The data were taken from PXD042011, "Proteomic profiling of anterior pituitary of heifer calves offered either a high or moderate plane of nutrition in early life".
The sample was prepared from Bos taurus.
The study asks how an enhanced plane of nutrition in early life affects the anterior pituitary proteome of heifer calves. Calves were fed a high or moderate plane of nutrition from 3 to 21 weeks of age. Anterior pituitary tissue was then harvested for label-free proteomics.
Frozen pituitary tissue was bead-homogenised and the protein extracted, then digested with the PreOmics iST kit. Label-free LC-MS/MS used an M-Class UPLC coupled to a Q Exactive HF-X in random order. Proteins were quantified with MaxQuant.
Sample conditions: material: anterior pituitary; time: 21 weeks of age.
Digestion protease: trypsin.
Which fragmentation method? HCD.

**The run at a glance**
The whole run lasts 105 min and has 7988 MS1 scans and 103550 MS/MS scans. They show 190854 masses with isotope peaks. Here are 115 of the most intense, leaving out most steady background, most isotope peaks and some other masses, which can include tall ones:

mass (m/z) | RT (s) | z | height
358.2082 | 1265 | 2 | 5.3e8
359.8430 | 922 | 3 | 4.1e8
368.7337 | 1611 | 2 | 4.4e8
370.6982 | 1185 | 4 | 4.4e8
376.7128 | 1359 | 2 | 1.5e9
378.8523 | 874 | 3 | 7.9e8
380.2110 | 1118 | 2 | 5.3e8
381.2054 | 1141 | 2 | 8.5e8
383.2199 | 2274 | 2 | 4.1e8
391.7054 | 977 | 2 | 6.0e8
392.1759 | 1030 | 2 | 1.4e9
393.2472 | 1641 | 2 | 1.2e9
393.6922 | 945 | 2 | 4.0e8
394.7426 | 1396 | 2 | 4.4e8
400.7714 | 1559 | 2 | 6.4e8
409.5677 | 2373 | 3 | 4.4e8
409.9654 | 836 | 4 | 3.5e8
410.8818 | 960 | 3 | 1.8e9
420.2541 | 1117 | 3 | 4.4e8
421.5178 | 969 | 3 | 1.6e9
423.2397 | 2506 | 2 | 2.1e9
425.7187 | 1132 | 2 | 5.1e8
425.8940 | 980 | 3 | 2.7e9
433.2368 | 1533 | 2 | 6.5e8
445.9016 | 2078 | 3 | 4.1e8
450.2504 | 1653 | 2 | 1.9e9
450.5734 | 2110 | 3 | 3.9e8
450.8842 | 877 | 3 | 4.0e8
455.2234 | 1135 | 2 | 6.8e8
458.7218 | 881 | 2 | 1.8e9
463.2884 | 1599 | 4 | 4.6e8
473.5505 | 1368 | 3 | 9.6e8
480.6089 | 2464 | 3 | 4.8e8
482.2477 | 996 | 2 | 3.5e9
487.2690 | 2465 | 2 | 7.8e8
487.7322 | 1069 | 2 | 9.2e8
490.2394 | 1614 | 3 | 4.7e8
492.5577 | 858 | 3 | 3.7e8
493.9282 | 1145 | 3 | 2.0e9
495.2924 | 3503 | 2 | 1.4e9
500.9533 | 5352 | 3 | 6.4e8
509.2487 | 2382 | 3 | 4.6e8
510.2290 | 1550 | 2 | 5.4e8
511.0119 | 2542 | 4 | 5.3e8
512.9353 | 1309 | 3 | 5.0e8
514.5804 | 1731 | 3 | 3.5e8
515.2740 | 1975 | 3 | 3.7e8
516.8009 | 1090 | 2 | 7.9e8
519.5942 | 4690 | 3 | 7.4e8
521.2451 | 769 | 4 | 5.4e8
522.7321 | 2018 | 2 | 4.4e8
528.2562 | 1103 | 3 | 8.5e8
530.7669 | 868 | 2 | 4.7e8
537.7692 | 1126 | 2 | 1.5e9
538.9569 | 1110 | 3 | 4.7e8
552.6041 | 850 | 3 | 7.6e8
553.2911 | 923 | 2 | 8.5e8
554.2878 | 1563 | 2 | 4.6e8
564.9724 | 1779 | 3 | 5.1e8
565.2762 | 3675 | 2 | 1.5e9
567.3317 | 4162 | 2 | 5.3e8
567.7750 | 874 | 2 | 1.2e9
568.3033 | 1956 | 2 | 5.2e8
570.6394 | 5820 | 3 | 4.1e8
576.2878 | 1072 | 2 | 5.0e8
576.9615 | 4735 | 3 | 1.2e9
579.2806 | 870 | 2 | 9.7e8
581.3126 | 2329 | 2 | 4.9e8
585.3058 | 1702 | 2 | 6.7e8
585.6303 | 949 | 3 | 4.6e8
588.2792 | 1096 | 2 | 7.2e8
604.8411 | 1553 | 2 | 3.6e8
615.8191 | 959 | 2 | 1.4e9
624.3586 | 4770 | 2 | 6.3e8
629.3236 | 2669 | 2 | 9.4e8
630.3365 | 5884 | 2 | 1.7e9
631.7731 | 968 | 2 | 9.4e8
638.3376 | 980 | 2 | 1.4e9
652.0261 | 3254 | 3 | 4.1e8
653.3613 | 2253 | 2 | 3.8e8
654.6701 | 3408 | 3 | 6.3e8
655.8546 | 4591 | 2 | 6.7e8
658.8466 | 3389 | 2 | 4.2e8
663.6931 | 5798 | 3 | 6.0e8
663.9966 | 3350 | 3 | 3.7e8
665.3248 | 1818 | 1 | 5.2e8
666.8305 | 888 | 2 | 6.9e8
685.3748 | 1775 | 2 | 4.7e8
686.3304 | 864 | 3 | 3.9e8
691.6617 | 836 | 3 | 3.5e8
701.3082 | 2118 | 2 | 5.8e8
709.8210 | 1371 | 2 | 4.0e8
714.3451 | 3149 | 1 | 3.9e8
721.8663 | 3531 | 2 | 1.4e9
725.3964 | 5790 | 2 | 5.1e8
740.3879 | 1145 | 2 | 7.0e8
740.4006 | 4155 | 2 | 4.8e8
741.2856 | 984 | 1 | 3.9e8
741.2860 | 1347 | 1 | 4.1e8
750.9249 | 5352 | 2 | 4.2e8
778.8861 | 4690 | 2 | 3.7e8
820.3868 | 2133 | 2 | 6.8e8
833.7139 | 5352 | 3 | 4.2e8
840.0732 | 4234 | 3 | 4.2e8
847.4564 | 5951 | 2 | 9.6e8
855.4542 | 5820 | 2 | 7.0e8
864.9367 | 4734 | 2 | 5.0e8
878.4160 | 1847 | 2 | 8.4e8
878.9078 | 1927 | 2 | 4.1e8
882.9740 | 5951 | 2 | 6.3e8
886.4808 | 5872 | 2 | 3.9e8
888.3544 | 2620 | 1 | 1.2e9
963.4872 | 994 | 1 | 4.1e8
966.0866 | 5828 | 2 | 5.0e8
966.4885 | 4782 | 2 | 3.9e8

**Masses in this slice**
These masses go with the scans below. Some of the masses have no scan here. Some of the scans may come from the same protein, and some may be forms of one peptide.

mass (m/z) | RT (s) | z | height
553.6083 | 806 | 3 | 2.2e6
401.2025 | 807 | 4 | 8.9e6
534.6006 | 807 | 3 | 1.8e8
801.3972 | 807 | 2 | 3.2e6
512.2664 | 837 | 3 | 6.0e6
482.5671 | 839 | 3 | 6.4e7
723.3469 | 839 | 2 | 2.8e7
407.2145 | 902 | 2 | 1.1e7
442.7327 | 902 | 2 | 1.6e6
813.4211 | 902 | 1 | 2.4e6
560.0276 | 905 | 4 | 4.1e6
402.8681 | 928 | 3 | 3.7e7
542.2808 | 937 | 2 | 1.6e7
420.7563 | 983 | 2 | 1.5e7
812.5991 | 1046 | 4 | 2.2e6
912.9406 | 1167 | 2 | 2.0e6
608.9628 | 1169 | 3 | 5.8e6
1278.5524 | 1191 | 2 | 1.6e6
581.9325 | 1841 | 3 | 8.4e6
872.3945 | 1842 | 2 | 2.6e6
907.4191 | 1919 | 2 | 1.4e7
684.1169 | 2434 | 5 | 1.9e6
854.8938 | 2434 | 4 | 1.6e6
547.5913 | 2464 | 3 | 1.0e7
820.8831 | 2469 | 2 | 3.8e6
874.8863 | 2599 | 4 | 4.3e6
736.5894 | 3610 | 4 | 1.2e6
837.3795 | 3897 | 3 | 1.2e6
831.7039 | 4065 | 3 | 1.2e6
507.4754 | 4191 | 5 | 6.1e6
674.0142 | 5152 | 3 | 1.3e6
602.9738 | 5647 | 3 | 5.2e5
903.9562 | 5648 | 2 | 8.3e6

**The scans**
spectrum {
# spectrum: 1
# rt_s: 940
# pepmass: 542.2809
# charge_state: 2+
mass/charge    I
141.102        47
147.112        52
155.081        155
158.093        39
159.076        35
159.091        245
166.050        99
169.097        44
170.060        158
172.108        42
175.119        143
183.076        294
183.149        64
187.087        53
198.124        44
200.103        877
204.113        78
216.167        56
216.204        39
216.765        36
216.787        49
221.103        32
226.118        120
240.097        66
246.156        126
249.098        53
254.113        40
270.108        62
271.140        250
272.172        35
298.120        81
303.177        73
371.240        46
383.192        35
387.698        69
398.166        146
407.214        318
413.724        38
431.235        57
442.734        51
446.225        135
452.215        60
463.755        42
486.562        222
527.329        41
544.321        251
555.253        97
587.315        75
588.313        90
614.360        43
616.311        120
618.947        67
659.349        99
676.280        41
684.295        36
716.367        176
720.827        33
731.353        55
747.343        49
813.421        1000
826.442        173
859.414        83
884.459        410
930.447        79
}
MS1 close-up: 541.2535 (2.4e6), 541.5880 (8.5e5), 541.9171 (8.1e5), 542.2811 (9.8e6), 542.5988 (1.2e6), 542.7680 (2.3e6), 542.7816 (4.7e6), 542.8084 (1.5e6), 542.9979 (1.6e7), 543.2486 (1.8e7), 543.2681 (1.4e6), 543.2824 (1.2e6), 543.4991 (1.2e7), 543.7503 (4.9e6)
Annotated peaks:
175.12	y1
246.16	y2
303.18	y3
431.24	y4
544.32	y5
659.35	y6
716.37	y7
813.42	y8
407.21	y8 2+
884.46	y9
442.73	y9 2+
200.10	b2
271.14	b3
158.09	y1-NH3
183.08	b2-NH3
254.11	b3-NH3
172.11	a2
141.10	int(AP-CO)
155.08	int(PG)
169.10	int(AP)
226.12	int(APG)
270.11	int(PGD)
383.19	int(PGDL)
Suggested sequence: AQAPGDLQGAR, 0.99

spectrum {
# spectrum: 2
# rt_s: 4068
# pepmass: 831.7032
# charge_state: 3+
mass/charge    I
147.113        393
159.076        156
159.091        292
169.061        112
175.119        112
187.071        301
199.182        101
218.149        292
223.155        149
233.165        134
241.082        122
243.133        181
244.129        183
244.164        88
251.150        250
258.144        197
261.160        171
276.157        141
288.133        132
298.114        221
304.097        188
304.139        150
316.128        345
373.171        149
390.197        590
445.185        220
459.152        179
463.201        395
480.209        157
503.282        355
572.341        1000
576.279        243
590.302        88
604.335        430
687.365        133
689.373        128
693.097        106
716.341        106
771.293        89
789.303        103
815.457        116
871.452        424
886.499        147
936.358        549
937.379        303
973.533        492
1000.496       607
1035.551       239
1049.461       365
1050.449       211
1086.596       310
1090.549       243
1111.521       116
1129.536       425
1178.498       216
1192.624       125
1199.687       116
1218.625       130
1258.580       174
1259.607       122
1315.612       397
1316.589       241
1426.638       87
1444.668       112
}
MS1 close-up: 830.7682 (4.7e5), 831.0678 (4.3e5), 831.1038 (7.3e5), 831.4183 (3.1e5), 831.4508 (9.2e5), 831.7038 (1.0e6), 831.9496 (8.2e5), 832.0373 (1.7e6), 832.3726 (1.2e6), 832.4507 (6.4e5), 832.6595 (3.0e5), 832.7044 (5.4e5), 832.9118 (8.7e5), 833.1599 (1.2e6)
Annotated peaks:
147.11	y1
276.16	y2
390.20	y3
503.28	y4
604.34	y5
871.45	y8
1000.50	y9
1129.54	y10
1258.58	y11
1315.61	y12
1444.67	y13
244.13	b2
789.30	b7
1049.46	b9
1178.50	b10
258.14	y2-H2O
373.17	y3-NH3
1111.52	y10-H2O
1426.64	y13-H2O
771.29	b7-H2O
159.08	int(EG-CO)
169.06	int(EG-H2O)
187.07	int(EG)
233.17	int(FL-CO)
243.13	int(LE)
261.16	int(FL)
459.15	int(DPMD)
Suggested sequence: KDPMDDSFLEGEEEN(-nh3)GLTLNEK, 0.70

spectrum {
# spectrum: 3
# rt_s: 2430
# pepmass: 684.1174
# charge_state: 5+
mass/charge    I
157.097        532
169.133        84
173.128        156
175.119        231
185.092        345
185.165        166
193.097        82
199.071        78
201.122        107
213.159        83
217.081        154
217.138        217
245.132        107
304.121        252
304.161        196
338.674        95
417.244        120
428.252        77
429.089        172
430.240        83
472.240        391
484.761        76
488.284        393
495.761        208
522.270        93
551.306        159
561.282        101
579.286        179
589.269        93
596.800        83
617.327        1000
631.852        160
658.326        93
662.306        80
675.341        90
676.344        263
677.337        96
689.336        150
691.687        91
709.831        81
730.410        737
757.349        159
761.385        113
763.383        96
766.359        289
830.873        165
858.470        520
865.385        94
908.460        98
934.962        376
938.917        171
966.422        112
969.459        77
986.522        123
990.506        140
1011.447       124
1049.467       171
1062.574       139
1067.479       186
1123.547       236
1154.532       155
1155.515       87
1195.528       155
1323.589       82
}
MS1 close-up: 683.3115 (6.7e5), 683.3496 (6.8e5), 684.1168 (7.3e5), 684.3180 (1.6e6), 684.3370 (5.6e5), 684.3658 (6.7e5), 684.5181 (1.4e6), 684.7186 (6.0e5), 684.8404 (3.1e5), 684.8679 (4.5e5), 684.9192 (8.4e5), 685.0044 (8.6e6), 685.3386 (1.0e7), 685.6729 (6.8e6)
Annotated peaks:
175.12	y1
522.27	y4
579.29	y5
676.34	y6
338.67	y6 2+
658.33	y12 2+
766.36	y14 2+
830.87	y15 2+
938.92	y17 2+
551.31	b5
763.38	b7
990.51	b9
495.76	b9 2+
561.28	b10 2+
596.80	b11 2+
689.34	b13 2+
757.35	y14-H2O 2+
1011.45	y18-H2O 2+
858.47	b8-H2O
Suggested sequence: RHGLSPDLNMAQGYSEESEEERGPAPGPSYR, 0.90
Probable co-eluting peptide: SPPGPHYETTQQLEALER (3+, m/z 685.00): b2 185.09, y2 304.16, y3 417.24, y4 488.28, y5 617.33, y6 730.41, b8 865.39, y8 986.52, b10 1067.48, b12 1323.59

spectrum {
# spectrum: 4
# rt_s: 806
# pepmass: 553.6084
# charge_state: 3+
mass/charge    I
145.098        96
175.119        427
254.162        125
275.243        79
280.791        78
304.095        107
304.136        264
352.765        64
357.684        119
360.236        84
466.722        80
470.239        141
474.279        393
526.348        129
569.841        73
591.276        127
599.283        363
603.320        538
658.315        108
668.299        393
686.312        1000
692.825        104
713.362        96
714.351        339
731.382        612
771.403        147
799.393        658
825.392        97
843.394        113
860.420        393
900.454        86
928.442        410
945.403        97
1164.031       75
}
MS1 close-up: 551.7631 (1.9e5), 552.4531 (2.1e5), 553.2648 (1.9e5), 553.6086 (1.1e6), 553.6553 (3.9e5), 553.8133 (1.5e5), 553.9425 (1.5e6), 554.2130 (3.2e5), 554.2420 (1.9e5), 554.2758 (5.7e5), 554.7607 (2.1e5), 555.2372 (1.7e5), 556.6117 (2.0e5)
Annotated peaks:
175.12	y1
360.24	y2
474.28	y3
603.32	y4
731.38	y5
860.42	y6
254.16	b2
470.24	b4
599.28	b5
686.31	b6
799.39	b7
928.44	b8
714.35	y5-NH3
357.68	y5-NH3 2+
843.39	y6-NH3
668.30	b6-H2O
658.32	a6
771.40	a7
Suggested sequence: RPSEESLEQENK(cam)R, 0.90

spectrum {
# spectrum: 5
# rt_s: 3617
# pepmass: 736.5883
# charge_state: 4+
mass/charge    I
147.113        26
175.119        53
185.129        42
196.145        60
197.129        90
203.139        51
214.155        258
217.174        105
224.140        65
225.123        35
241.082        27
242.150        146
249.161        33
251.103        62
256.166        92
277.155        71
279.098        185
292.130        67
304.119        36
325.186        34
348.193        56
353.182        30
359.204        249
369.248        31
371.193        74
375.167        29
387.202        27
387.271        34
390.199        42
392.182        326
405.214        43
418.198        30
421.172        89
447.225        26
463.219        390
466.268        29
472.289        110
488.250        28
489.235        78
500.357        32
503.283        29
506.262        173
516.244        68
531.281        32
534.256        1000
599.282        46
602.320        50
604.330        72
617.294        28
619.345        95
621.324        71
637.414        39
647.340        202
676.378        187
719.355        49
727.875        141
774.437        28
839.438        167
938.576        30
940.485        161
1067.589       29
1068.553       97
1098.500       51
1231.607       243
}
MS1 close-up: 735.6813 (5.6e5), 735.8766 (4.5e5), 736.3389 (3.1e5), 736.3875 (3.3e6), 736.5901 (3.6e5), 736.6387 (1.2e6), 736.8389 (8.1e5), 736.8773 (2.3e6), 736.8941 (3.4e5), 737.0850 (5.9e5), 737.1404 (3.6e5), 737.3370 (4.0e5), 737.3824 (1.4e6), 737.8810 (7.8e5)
Annotated peaks:
147.11	y1
390.20	y3
503.28	y4
604.33	y5
774.44	y7
387.20	b6 2+
Suggested sequence: FERKDPMDDSFLEGEEENGLTLNEK via the M+1 peak, 0.65; FERKDPMDDSFLEGEEEN(deam)GLTLNEK, 0.25

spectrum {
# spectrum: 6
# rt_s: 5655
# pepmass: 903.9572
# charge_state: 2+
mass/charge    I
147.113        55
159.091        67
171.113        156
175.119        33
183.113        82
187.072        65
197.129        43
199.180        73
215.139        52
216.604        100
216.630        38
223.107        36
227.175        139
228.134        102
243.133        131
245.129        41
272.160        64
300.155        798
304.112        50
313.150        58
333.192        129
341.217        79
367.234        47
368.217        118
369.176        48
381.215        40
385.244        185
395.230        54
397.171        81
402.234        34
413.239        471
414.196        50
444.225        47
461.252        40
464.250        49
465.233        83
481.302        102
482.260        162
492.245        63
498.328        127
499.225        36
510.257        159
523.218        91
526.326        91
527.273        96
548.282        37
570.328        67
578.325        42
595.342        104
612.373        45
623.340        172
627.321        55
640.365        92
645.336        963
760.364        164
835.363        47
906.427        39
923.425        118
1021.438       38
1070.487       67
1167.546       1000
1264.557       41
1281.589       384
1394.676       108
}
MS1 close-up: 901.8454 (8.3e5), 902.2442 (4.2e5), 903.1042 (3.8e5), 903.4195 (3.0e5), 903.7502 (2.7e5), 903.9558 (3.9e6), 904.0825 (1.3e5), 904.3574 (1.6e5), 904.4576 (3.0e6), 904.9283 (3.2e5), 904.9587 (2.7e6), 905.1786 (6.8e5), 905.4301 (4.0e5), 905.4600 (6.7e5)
Annotated peaks:
147.11	y1
333.19	y2
461.25	y3
548.28	y4
645.34	y5
760.36	y6
923.43	y7
1070.49	y8
1167.55	y9
1281.59	y10
1394.68	y11
171.11	b2
300.16	b3
413.24	b4
526.33	b5
640.37	b6
444.23	y3-NH3
627.32	y5-H2O
1264.56	y10-NH3
395.23	b4-H2O
623.34	b6-NH3
272.16	a3
385.24	a4
498.33	a5
612.37	a6
187.07	int(GE)
199.18	int(LL-CO)
215.14	int(EL-CO)
227.18	int(LL)
228.13	int(LN)
243.13	int(EL)
245.13	int(PF)
313.15	int(PSQ)
341.22	int(LLN)
523.22	int(PFYD)
159.09	imm W
Suggested sequence: LGELLNPFYDPSQWK, 0.99

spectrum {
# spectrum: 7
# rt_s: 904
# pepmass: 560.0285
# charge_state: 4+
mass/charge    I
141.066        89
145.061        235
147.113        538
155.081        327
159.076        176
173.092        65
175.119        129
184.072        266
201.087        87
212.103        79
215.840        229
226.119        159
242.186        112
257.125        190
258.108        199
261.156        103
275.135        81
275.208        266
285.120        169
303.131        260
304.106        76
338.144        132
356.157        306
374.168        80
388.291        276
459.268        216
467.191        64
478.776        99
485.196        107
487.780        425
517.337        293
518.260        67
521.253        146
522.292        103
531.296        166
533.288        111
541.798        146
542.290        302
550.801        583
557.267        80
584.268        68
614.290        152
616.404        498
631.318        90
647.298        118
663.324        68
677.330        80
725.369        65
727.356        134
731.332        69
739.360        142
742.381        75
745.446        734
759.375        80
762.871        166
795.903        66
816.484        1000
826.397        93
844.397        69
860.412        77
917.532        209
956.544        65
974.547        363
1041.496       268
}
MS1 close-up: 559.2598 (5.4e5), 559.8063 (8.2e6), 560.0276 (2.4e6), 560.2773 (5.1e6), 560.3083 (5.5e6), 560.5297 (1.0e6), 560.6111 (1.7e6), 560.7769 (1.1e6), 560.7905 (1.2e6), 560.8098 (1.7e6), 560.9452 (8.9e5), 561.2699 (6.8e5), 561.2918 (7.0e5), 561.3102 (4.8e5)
Annotated peaks:
147.11	y1
261.16	y2
518.26	y4
647.30	y5
727.36	y18 3+
631.32	b11 2+
739.36	b13 2+
795.90	b14 2+
860.41	b15 2+
742.38	y6-H2O
159.08	a2
Suggested sequence: GEHQALRRPSEESLEQENK, 0.90

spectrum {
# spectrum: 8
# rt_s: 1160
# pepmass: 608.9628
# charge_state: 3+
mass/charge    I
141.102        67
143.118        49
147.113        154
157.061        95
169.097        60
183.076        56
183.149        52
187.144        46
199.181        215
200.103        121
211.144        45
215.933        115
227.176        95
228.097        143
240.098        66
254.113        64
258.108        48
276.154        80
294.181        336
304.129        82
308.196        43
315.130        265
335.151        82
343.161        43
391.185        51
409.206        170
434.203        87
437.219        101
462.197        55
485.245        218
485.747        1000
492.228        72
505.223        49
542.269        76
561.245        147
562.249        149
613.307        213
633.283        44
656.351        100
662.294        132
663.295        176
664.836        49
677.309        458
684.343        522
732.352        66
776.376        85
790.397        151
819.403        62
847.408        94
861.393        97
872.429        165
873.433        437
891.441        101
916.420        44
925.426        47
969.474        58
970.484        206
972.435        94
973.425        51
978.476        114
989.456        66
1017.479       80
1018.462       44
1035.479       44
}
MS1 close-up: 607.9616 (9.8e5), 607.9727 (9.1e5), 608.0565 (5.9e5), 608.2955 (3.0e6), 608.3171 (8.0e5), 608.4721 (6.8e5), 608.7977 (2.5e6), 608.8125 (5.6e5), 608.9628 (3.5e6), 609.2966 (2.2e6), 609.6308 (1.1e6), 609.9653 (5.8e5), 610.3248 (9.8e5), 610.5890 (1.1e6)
Annotated peaks:
147.11	y1
276.15	y2
391.19	y3
492.23	y4
677.31	y6
790.40	y7
891.44	y8
978.48	y9
542.27	b6
613.31	b7
684.34	b8
847.41	b9
1035.48	b11
873.43	y8-H2O
437.22	y8-H2O 2+
916.42	b10-H2O
1017.48	b11-H2O
1018.46	b11-NH3
656.35	a8
240.10	int(GEA-H2O)
258.11	int(GEA)
315.13	int(GGEA)
Suggested sequence: ARGGEAAAYSTLGQTDEK, 0.99
Probable co-eluting peptide: SSAPPITPEC(cam)R (2+, m/z 607.79): y2 335.15, b4 343.16, y4 561.25, y5 662.29, y7 872.43

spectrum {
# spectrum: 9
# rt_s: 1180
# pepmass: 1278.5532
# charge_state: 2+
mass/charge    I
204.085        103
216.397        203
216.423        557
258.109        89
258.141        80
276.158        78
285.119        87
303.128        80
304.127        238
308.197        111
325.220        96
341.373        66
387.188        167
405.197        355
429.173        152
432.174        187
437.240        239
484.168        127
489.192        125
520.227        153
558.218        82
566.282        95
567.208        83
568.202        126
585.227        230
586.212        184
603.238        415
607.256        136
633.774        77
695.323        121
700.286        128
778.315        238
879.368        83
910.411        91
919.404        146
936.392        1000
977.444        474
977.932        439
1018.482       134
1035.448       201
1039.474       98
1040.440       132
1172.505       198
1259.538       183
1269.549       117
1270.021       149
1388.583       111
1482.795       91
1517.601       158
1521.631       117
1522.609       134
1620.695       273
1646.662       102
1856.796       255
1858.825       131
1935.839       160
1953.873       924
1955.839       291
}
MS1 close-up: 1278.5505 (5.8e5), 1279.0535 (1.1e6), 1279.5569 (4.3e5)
Annotated peaks:
276.16	y2
405.20	y3
520.23	y4
607.26	y5
778.32	y7
879.37	y8
936.39	y9
1035.45	y10
1172.51	y11
1259.54	y12
1388.58	y13
1646.66	y15
1856.80	y17
1953.87	y18
977.44	y18 2+
303.13	b3
432.17	b4
489.19	b5
603.24	b6
700.29	b7
910.41	b9
1039.47	b10
1521.63	b14
1620.70	b15
258.14	y2-H2O
387.19	y3-H2O
1935.84	y18-H2O
285.12	b3-H2O
585.23	b6-H2O
586.21	b6-NH3
1269.55	p-H2O 2+
1270.02	p-NH3 2+
258.11	int(QE)
308.20	int(PPL)
429.17	int(QEGN)
437.24	int(PPLE)
566.28	int(PPLEE)
695.32	int(PPLEEE)
Suggested sequence: SSQEGNPPLEEESHVGTGNSDEEK, 0.99

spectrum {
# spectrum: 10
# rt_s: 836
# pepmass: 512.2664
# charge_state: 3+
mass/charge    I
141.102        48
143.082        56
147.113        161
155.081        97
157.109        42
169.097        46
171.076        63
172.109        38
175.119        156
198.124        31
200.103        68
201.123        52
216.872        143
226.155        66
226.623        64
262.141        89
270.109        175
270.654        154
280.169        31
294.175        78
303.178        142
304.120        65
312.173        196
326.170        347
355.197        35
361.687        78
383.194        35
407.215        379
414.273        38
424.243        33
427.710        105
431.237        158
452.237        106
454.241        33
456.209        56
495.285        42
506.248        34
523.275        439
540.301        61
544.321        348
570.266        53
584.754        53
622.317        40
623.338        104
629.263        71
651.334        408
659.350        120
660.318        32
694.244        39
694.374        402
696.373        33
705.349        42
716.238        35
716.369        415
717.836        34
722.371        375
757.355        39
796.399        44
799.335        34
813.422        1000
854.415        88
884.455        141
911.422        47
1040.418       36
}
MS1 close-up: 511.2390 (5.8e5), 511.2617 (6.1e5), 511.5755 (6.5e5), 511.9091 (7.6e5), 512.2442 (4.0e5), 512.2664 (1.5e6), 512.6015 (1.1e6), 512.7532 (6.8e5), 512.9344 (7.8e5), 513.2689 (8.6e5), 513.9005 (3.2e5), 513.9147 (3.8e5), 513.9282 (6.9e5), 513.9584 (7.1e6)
Compared with scan 1, this peptide measures about 451.23 Da heavier. The peaks in common include that scan's y3, y4, y5, y6, y7, y8, y8 2+ and y9. Moved by the same mass: that scan's b2 to 651.33 (b6 here), b3 to 722.37 (b7 here).
Annotated peaks:
175.12	y1
303.18	y3
431.24	y4
544.32	y5
659.35	y6
716.37	y7
813.42	y8
407.22	y8 2+
884.46	y9
452.24	b4
226.62	b4 2+
523.28	b5
262.14	b5 2+
651.33	b6
326.17	b6 2+
722.37	b7
361.69	b7 2+
157.11	y1-H2O
796.40	y8-NH3
506.25	b5-NH3
705.35	b7-NH3
424.24	a4
623.34	a6
694.37	a7
141.10	int(AP-CO)
143.08	int(AA)
155.08	int(PG)
169.10	int(AP)
172.11	int(AQ-CO)
200.10	int(AQ)
270.11	int(PGD)
383.19	int(PGDL)
Suggested sequence: RHSAAQAPGDLQGAR, 0.99

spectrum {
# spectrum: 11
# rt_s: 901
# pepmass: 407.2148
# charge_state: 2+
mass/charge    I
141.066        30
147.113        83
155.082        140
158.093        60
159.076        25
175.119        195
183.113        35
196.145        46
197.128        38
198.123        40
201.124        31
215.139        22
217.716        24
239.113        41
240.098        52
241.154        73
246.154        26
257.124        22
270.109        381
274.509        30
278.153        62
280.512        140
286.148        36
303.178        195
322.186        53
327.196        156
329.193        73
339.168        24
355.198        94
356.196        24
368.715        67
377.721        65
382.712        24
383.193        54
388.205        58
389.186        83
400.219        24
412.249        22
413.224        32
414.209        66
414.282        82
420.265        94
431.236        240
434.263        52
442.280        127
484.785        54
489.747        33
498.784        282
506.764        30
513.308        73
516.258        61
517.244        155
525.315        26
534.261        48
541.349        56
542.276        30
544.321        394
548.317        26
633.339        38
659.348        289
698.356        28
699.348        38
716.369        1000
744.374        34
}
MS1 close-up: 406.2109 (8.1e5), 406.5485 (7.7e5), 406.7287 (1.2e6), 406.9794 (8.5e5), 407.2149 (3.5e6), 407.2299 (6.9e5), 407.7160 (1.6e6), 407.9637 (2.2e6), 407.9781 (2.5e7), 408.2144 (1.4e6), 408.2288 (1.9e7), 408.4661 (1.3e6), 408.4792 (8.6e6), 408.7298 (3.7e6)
Against scan 1, this peptide measures about 270.13 Da lighter. Shared peaks include that scan's y1, y2, y3, y4, y5, y6 and y7.
Annotated peaks:
175.12	y1
246.15	y2
303.18	y3
431.24	y4
544.32	y5
659.35	y6
716.37	y7
155.08	b2
270.11	b3
383.19	b4
158.09	y1-NH3
286.15	y3-NH3
413.22	y4-H2O
414.21	y4-NH3
698.36	y7-H2O
699.35	y7-NH3
355.20	a4
257.12	int(QGA)
Suggested sequence: PGDLQGAR, 0.99

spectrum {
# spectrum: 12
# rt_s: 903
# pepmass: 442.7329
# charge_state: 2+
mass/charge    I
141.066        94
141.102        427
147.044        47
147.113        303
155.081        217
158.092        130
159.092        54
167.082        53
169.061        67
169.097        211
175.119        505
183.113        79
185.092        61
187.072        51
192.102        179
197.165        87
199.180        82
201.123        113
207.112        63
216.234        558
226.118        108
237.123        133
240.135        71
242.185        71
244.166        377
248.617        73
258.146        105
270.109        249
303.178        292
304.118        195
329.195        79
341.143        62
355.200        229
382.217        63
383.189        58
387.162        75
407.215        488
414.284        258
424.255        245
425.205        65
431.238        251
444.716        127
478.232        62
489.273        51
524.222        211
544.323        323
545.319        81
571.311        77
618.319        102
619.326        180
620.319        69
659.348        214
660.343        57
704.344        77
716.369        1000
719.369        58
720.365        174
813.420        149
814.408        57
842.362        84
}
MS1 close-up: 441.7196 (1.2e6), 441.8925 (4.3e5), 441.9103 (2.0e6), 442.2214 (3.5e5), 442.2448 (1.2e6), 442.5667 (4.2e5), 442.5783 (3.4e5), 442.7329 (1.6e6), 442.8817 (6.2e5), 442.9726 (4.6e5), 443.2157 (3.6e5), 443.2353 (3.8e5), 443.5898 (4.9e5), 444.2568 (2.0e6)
Against scan 11, the neutral mass is about 71.04 Da heavier. The two peak together, so the shorter may have broken off the longer in the ion source. The peaks in common include scan 11's y1, y3, y4, y5, y6 and y7. Shifted by that mass: scan 11's b2 to 226.12 (b3 here), b3 to 341.14 (b4 here).
Annotated peaks:
175.12	y1
303.18	y3
431.24	y4
544.32	y5
659.35	y6
716.37	y7
813.42	y8
407.22	y8 2+
169.10	b2
226.12	b3
341.14	b4
158.09	y1-NH3
141.10	a2
155.08	int(PG)
270.11	int(PGD)
Suggested sequence: APGDLQGAR, 0.99

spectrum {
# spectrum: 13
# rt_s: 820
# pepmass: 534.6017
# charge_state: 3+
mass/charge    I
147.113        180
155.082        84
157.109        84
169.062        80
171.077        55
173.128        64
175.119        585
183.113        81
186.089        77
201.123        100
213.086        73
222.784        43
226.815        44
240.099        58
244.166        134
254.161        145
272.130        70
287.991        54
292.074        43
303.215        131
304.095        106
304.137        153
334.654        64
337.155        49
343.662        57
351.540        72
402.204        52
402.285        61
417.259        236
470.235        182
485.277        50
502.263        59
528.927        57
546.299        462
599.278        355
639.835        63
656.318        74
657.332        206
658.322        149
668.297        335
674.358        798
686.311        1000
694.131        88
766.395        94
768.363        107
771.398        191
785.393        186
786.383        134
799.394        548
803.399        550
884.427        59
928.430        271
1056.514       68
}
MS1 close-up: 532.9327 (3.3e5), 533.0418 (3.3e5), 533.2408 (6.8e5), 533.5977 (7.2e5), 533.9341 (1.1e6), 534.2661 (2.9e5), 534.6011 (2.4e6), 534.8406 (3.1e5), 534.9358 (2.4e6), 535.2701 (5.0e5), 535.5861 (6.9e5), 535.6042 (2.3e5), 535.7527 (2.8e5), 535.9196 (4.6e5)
Against scan 4, the neutral mass is about 57.02 Da lighter. Shared peaks include that scan's b2, b4, b5, b6, b7, b8 and y1. Shifted by that mass: that scan's y2 to 303.22, y3 to 417.26, y4 to 546.30, y5 to 674.36, y6 to 803.40.
Annotated peaks:
175.12	y1
303.22	y2
417.26	y3
546.30	y4
674.36	y5
803.40	y6
402.20	y6 2+
502.26	y8 2+
254.16	b2
470.24	b4
599.28	b5
686.31	b6
343.66	b6 2+
799.39	b7
928.43	b8
157.11	y1-H2O
657.33	y5-NH3
785.39	y6-H2O
668.30	b6-H2O
334.65	b6-H2O 2+
771.40	a7
528.93	p-NH3 3+
173.13	int(SL-CO)
183.11	int(SL-H2O)
201.12	int(SL)
Suggested sequence: RPSEESLEQENKR, 0.99

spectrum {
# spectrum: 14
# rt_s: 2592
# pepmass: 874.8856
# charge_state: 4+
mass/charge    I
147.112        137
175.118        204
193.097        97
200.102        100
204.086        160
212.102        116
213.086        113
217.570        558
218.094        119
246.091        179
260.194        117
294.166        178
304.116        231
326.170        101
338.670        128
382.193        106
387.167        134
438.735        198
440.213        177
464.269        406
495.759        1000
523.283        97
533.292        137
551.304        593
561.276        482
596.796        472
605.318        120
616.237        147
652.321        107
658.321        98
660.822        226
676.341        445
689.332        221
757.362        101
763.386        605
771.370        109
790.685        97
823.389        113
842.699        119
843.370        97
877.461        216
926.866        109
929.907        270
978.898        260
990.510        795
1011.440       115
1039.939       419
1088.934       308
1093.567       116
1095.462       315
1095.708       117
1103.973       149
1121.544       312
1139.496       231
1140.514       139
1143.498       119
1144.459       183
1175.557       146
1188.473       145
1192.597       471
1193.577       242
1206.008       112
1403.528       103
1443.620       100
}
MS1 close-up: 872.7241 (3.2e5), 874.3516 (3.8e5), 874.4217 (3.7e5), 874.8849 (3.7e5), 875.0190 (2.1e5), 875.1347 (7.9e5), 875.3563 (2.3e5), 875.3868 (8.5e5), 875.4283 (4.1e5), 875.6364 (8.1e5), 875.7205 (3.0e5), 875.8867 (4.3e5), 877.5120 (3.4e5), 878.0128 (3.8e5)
Compared with scan 3, this peptide measures about 79.96 Da heavier. The peaks in common include scan 3's b9 2+, b10 2+, b11 2+, b13 2+, y1, y6, y6 2+ and y12 2+. Moved by the same mass, divided by the ion's charge: scan 3's y17 2+ to 978.90.
Annotated peaks:
175.12	y1
676.34	y6
338.67	y6 2+
658.32	y12 2+
978.90	y17 2+
1088.93	y19 2+
1188.47	y21 2+
294.17	b2
464.27	b4
551.30	b5
763.39	b7
382.19	b7 2+
438.74	b8 2+
990.51	b9
495.76	b9 2+
1121.54	b10
561.28	b10 2+
1192.60	b11
596.80	b11 2+
660.82	b12 2+
689.33	b13 2+
757.36	y14-H3PO4 2+
926.87	y16-NH3 2+
929.91	y17-H3PO4 2+
1011.44	y18-H3PO4 2+
1039.94	y19-H3PO4 2+
1103.97	y20-H3PO4 2+
1144.46	y20-NH3 2+
1139.50	y21-H3PO4 2+
533.29	b5-H2O
1175.56	b11-NH3
652.32	b12-NH3 2+
200.10	int(AQ)
213.09	int(PD)
218.09	int(NM-CO)
246.09	int(NM)
326.17	int(PDL)
440.21	int(PDLN)
Suggested sequence: RHGLSPDLNMAQGYSEES(ph)EEERGPAPGPSYR, 0.80; RHGLSPDLNMAQGYS(ph)EESEEERGPAPGPSYR, 0.15

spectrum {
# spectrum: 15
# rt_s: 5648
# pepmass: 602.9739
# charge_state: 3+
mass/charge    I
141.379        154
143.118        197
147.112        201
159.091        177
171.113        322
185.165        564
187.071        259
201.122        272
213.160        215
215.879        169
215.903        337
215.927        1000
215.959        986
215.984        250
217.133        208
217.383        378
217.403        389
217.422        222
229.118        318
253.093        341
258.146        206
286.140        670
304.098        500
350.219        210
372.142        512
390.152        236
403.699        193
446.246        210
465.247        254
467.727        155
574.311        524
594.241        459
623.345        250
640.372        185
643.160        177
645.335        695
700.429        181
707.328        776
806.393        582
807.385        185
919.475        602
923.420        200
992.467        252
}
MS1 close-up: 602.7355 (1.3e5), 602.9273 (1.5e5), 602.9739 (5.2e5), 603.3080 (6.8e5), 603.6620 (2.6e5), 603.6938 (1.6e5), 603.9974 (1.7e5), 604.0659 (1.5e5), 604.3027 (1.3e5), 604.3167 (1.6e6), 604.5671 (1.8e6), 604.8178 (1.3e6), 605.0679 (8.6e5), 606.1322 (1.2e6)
The same neutral mass as scan 6, in a different charge state and at about the same time. The peaks in common include that scan's b2, b6, y1, y5 and y7.
Annotated peaks:
147.11	y1
645.34	y5
923.42	y7
171.11	b2
640.37	b6
623.35	b6-NH3
143.12	a2
159.09	imm W
Suggested sequence: LGELLNPFYDPSQWK, 0.90

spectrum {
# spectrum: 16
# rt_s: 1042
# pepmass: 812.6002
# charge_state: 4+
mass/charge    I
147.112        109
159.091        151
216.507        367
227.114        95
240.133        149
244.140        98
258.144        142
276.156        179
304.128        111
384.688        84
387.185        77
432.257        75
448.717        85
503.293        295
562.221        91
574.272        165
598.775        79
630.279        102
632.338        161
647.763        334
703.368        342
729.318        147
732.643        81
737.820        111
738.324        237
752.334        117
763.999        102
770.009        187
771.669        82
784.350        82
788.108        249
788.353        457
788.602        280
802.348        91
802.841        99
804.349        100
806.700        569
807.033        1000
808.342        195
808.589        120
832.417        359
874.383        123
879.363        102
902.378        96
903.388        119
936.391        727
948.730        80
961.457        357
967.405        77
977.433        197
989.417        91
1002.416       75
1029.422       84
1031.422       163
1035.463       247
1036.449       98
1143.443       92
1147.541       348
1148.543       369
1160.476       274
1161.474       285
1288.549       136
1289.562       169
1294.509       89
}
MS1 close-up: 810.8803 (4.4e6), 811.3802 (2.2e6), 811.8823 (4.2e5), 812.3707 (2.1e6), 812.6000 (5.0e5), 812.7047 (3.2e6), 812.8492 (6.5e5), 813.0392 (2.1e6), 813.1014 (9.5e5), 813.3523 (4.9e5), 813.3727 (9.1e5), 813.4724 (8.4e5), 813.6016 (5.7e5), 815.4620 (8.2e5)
Annotated peaks:
147.11	y1
276.16	y2
304.13	y5 2+
879.36	y8
936.39	y9
1035.46	y10
630.28	y12 2+
977.43	y18 2+
244.14	b2
562.22	b9 2+
1294.51	b11
647.76	b11 2+
738.32	b19 3+
258.14	y2-H2O
387.19	y3-H2O
227.11	b2-NH3
384.69	b7-H3PO4 2+
448.72	b8-H3PO4 2+
598.78	b11-H3PO4 2+
1029.42	b18-H2O 2+
788.11	p-H3PO4 4+
808.34	p-NH3 4+
788.35	p-H3PO4 4+ iso1
788.60	p-H3PO4 4+ iso2
808.59	p-NH3 4+ iso1
Suggested sequence: SRPDRSS(ph)QEGNPPLEEESHVGTGNSDEEK, 0.50; SRPDRS(ph)SQEGNPPLEEESHVGTGNSDEEK, 0.35

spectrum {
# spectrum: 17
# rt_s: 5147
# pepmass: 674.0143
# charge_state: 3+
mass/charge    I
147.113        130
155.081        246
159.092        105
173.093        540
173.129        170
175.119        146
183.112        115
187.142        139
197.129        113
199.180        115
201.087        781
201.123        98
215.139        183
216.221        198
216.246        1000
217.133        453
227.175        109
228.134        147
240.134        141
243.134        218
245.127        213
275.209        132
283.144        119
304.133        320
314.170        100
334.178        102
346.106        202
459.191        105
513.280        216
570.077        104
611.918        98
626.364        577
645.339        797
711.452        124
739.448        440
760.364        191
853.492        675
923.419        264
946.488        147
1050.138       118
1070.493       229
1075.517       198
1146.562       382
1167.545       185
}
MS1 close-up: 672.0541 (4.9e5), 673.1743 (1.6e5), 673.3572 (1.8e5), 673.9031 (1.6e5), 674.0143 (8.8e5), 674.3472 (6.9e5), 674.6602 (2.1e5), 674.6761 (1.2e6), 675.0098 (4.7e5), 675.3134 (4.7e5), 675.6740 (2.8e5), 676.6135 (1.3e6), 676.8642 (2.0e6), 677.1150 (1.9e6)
Relative to scan 15, the neutral mass is about 213.12 Da heavier. Shared peaks include scan 15's y1, y5 and y7. Shifted by that mass: that scan's b6 to 853.49 (b7 here).
Annotated peaks:
147.11	y1
645.34	y5
760.36	y6
923.42	y7
1070.49	y8
1167.55	y9
513.28	b4
626.36	b5
739.45	b6
853.49	b7
314.17	y5-H2O 2+
711.45	a6
159.09	imm W
Suggested sequence: (cam)-RLGELLNPFYDPSQWK, 0.60; RLGE(cam)LLNPFYDPSQWK, 0.05

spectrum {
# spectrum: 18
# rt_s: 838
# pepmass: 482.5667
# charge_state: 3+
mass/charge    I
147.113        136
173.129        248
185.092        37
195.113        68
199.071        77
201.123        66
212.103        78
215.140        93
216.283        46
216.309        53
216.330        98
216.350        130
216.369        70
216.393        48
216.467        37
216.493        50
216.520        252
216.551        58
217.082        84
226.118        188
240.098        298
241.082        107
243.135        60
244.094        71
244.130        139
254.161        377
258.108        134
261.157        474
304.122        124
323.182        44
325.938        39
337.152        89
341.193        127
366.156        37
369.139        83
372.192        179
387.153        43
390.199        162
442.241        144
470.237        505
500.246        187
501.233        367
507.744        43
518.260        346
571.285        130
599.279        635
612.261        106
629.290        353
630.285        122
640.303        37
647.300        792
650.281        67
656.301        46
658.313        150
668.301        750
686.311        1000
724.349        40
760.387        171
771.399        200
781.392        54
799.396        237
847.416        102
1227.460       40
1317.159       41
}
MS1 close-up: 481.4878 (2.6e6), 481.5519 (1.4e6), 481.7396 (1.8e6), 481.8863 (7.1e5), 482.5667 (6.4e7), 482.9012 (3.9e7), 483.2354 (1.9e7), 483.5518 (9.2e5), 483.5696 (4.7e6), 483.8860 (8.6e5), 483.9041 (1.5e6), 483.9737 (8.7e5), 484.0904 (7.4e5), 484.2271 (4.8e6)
Relative to scan 13, this peptide measures about 156.11 Da lighter. The peaks in common include that scan's b2, b4, b5, b6 and b7. Shifted by that mass: that scan's y2 to 147.11 (y1 here), y3 to 261.16 (y2 here), y4 to 390.20 (y3 here), y5 to 518.26 (y4 here), y6 to 647.30 (y5 here).
Annotated peaks:
147.11	y1
261.16	y2
390.20	y3
518.26	y4
647.30	y5
760.39	y6
847.42	y7
254.16	b2
341.19	b3
470.24	b4
599.28	b5
686.31	b6
799.40	b7
244.13	y2-NH3
372.19	y3-H2O
500.25	y4-H2O
501.23	y4-NH3
629.29	y5-H2O
323.18	b3-H2O
668.30	b6-H2O
781.39	b7-H2O
442.24	a4
571.29	a5
658.31	a6
771.40	a7
173.13	int(SL-CO)
185.09	int(PS)
199.07	int(SE-H2O)
201.12	int(SL)
215.14	int(LE-CO)
217.08	int(SE)
240.10	int(EQ-H2O)
243.14	int(LE)
244.09	int(EN)
258.11	int(EQ)
369.14	int(EQE-H2O)
387.15	int(EQE)
Suggested sequence: RPSEESLEQENK, 0.99

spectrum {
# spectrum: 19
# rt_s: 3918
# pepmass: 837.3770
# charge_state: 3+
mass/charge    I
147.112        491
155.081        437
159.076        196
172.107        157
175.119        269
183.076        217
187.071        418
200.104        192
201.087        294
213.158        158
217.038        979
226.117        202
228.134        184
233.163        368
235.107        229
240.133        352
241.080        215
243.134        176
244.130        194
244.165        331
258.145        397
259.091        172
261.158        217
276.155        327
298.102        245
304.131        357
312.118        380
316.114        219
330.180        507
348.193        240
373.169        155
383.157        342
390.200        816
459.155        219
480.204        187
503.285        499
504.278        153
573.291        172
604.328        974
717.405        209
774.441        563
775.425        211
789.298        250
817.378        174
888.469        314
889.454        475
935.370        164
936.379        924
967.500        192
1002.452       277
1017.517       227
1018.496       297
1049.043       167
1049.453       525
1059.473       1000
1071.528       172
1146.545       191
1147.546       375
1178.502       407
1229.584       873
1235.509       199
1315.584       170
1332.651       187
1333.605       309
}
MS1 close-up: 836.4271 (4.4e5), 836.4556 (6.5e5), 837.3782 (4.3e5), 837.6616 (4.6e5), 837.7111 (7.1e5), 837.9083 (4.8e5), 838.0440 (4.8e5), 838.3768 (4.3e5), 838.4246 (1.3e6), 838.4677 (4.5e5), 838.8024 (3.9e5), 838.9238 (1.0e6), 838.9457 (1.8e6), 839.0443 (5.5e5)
Annotated peaks:
147.11	y1
276.16	y2
390.20	y3
503.29	y4
604.33	y5
717.41	y6
774.44	y7
888.47	y8
1017.52	y9
1146.55	y10
1332.65	y12
244.13	b2
789.30	b7
936.38	b8
1049.45	b9
1178.50	b10
1235.51	b11
258.15	y2-H2O
373.17	y3-NH3
1315.58	y12-NH3
226.12	b2-H2O
298.10	int(EGE-H2O)
316.11	int(EGE)
330.18	int(SFL-H2O)
348.19	int(SFL)
459.16	int(DPMD)
Suggested sequence: KDPMDDSFLEGEEENGLTLNEK, 0.99

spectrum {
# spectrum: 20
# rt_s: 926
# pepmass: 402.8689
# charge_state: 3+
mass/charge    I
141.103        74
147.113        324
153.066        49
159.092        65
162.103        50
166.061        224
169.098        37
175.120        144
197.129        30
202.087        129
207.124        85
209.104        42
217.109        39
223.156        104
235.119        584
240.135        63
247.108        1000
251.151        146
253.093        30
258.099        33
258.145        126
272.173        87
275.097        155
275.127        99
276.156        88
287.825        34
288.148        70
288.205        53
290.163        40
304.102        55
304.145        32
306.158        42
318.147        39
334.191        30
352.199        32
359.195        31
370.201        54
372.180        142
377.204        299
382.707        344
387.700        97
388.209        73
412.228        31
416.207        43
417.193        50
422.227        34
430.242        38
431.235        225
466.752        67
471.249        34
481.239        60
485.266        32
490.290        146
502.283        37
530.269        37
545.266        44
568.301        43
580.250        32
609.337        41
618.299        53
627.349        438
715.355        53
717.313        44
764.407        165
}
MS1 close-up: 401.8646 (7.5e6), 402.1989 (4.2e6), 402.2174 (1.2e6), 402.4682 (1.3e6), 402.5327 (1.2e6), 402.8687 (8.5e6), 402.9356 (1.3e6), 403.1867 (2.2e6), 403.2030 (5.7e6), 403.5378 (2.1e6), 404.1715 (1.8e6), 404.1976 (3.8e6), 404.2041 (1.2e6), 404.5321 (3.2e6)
Annotated peaks:
147.11	y1
276.16	y2
377.20	y3
490.29	y4
627.35	y5
764.41	y6
382.71	y6 2+
431.24	y7 2+
287.83	y7 3+
466.75	y8 2+
580.25	b5
717.31	b6
258.15	y2-H2O
359.20	y3-H2O
609.34	y5-H2O
422.23	y7-H2O 2+
247.11	a2
318.15	a3
141.10	int(AP-CO)
169.10	int(AP)
207.12	int(PH-CO)
223.16	int(HI-CO)
235.12	int(PH)
251.15	int(HI)
275.13	int(HH)
306.16	int(APH)
334.19	int(HIT-H2O)
352.20	int(HIT)
372.18	int(PHH)
388.21	int(HHI)
481.24	int(HITE)
485.27	int(PHHI)
715.36	int(PHHITE)
Suggested sequence: (pyro)-QYAPHHITEK, 0.99

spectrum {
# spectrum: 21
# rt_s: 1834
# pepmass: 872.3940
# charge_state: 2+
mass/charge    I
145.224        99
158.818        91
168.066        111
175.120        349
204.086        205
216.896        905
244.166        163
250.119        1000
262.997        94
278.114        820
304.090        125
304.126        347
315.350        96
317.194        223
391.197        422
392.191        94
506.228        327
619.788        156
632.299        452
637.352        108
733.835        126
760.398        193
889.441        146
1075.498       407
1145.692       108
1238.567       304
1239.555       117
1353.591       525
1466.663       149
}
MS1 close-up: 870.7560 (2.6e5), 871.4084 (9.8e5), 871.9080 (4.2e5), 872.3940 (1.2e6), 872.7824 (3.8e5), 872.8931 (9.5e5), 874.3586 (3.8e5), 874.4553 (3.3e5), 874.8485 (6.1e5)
Annotated peaks:
175.12	y1
317.19	y3
632.30	y6
760.40	y7
889.44	y8
1075.50	y10
1238.57	y11
619.79	y11 2+
1353.59	y12
1466.66	y13
733.84	y13 2+
278.11	b2
391.20	b3
506.23	b4
250.12	a2
Suggested sequence: NYLDYGEEKGEEAAR, 0.99

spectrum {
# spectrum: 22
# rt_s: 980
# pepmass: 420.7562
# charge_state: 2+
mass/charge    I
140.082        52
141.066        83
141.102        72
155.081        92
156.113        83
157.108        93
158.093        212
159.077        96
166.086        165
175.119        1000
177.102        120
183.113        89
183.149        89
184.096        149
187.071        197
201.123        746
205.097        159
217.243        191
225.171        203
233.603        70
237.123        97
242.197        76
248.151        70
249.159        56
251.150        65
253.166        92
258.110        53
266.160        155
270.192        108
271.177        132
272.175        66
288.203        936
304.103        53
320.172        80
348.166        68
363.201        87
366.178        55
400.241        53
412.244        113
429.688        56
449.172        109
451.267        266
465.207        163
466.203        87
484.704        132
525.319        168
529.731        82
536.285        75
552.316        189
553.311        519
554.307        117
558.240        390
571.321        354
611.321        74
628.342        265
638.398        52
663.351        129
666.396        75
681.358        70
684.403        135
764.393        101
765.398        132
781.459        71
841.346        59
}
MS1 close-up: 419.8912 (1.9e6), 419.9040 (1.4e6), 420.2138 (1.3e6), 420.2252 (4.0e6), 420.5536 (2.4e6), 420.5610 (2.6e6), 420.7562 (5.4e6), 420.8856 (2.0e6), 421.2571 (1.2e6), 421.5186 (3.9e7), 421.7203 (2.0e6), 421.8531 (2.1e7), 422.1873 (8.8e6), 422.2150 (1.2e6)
Annotated peaks:
175.12	y1
288.20	y2
571.32	y5
684.40	y6
270.19	b2
553.31	b5
666.40	b6
157.11	y1-H2O
158.09	y1-NH3
271.18	y2-NH3
253.17	b2-NH3
536.29	b5-NH3
242.20	a2
638.40	a6
412.24	p-NH3 2+
Suggested sequence: RLPGELR, 0.95

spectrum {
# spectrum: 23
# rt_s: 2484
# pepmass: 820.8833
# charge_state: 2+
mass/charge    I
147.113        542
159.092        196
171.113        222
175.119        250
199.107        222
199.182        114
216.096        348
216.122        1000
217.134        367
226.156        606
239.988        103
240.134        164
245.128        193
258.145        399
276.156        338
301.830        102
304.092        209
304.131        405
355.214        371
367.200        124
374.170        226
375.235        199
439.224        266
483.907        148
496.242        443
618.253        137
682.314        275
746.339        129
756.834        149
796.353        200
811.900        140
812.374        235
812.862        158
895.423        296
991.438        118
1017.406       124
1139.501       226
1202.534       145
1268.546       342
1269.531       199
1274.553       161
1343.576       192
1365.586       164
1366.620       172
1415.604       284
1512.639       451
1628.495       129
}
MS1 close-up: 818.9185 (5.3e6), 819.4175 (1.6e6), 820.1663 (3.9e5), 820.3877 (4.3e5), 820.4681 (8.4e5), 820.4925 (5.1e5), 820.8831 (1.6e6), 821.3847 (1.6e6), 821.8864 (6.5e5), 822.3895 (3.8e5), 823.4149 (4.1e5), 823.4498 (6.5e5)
Annotated peaks:
147.11	y1
276.16	y2
439.22	y3
496.24	y4
682.31	y5
796.35	y6
895.42	y7
1139.50	y9
1268.55	y10
1415.60	y11
1512.64	y12
756.83	y12 2+
226.16	b2
746.34	b6
1202.53	b10
1365.59	b11
258.15	y2-H2O
355.21	b3-H2O
812.37	p-NH3 2+
217.13	int(PF-CO)
245.13	int(PF)
374.17	int(PFE)
159.09	imm W
Suggested sequence: KPFEEDVNWGYEK, 0.99

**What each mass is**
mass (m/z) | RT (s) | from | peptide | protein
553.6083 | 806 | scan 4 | RPSEESLEQENK(cam)R | CHGB
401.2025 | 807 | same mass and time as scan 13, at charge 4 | RPSEESLEQENKR | CHGB
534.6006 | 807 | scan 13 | RPSEESLEQENKR | CHGB
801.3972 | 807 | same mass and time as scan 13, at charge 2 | RPSEESLEQENKR | CHGB
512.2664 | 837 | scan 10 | RHSAAQAPGDLQGAR | CHGB
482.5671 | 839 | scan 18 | RPSEESLEQENK | CHGB
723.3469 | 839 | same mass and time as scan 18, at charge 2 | RPSEESLEQENK | CHGB
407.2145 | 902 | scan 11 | PGDLQGAR | CHGB
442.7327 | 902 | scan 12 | APGDLQGAR | CHGB
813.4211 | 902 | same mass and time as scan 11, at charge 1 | PGDLQGAR | CHGB
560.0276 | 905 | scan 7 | GEHQALRRPSEESLEQENK | CHGB
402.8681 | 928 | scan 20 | (pyro)-QYAPHHITEK | CHGB
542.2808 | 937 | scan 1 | AQAPGDLQGAR | CHGB
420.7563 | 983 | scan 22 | RLPGELR | CHGB (or a close relative)
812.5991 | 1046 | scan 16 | SRPDRSS(ph)QEGNPPLEEESHVGTGNSDEEK (site uncertain) | CHGB
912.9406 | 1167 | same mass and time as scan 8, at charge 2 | ARGGEAAAYSTLGQTDEK | CHGB
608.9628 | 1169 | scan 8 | ARGGEAAAYSTLGQTDEK | CHGB
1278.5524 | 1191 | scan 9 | SSQEGNPPLEEESHVGTGNSDEEK | CHGB
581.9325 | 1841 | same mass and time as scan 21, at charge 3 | NYLDYGEEKGEEAAR | CHGB
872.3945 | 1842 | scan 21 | NYLDYGEEKGEEAAR | CHGB
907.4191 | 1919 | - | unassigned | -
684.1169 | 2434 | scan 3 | RHGLSPDLNMAQGYSEESEEERGPAPGPSYR | CHGB
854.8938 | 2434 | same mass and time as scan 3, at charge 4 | RHGLSPDLNMAQGYSEESEEERGPAPGPSYR | CHGB
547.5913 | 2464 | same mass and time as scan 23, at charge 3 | KPFEEDVNWGYEK | CHGB
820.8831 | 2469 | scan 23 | KPFEEDVNWGYEK | CHGB
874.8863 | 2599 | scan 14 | RHGLSPDLNMAQGYSEES(ph)EEERGPAPGPSYR (site uncertain) | CHGB
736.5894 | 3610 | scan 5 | FERKDPMDDSFLEGEEENGLTLNEK via the M+1 peak (uncertain) | CHGB
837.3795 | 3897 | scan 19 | KDPMDDSFLEGEEENGLTLNEK | CHGB
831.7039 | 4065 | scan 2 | KDPMDDSFLEGEEEN(-nh3)GLTLNEK (uncertain) | CHGB, if the peptide is right
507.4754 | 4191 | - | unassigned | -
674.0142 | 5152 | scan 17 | (cam)-RLGELLNPFYDPSQWK (uncertain) | CHGB, if the peptide is right
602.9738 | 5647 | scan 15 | LGELLNPFYDPSQWK | CHGB
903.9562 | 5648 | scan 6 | LGELLNPFYDPSQWK | CHGB

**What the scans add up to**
- Scans 1, 3, 4, 5, 6, 7, 8, 9, 10, 11, 12, 13, 14, 15, 16, 18, 19, 20, 21, 22 and 23: 18 peptides of Secretogranin-1 (CHGB, P23389). These scans cover residues 271-299, 321-335, 342-409, 430-451, 476-485, 487-501, 505-529 and 543-555 of its 646 residues. 1 of the peptides could also come from a close relative. Scans 2 and 17 may belong here too.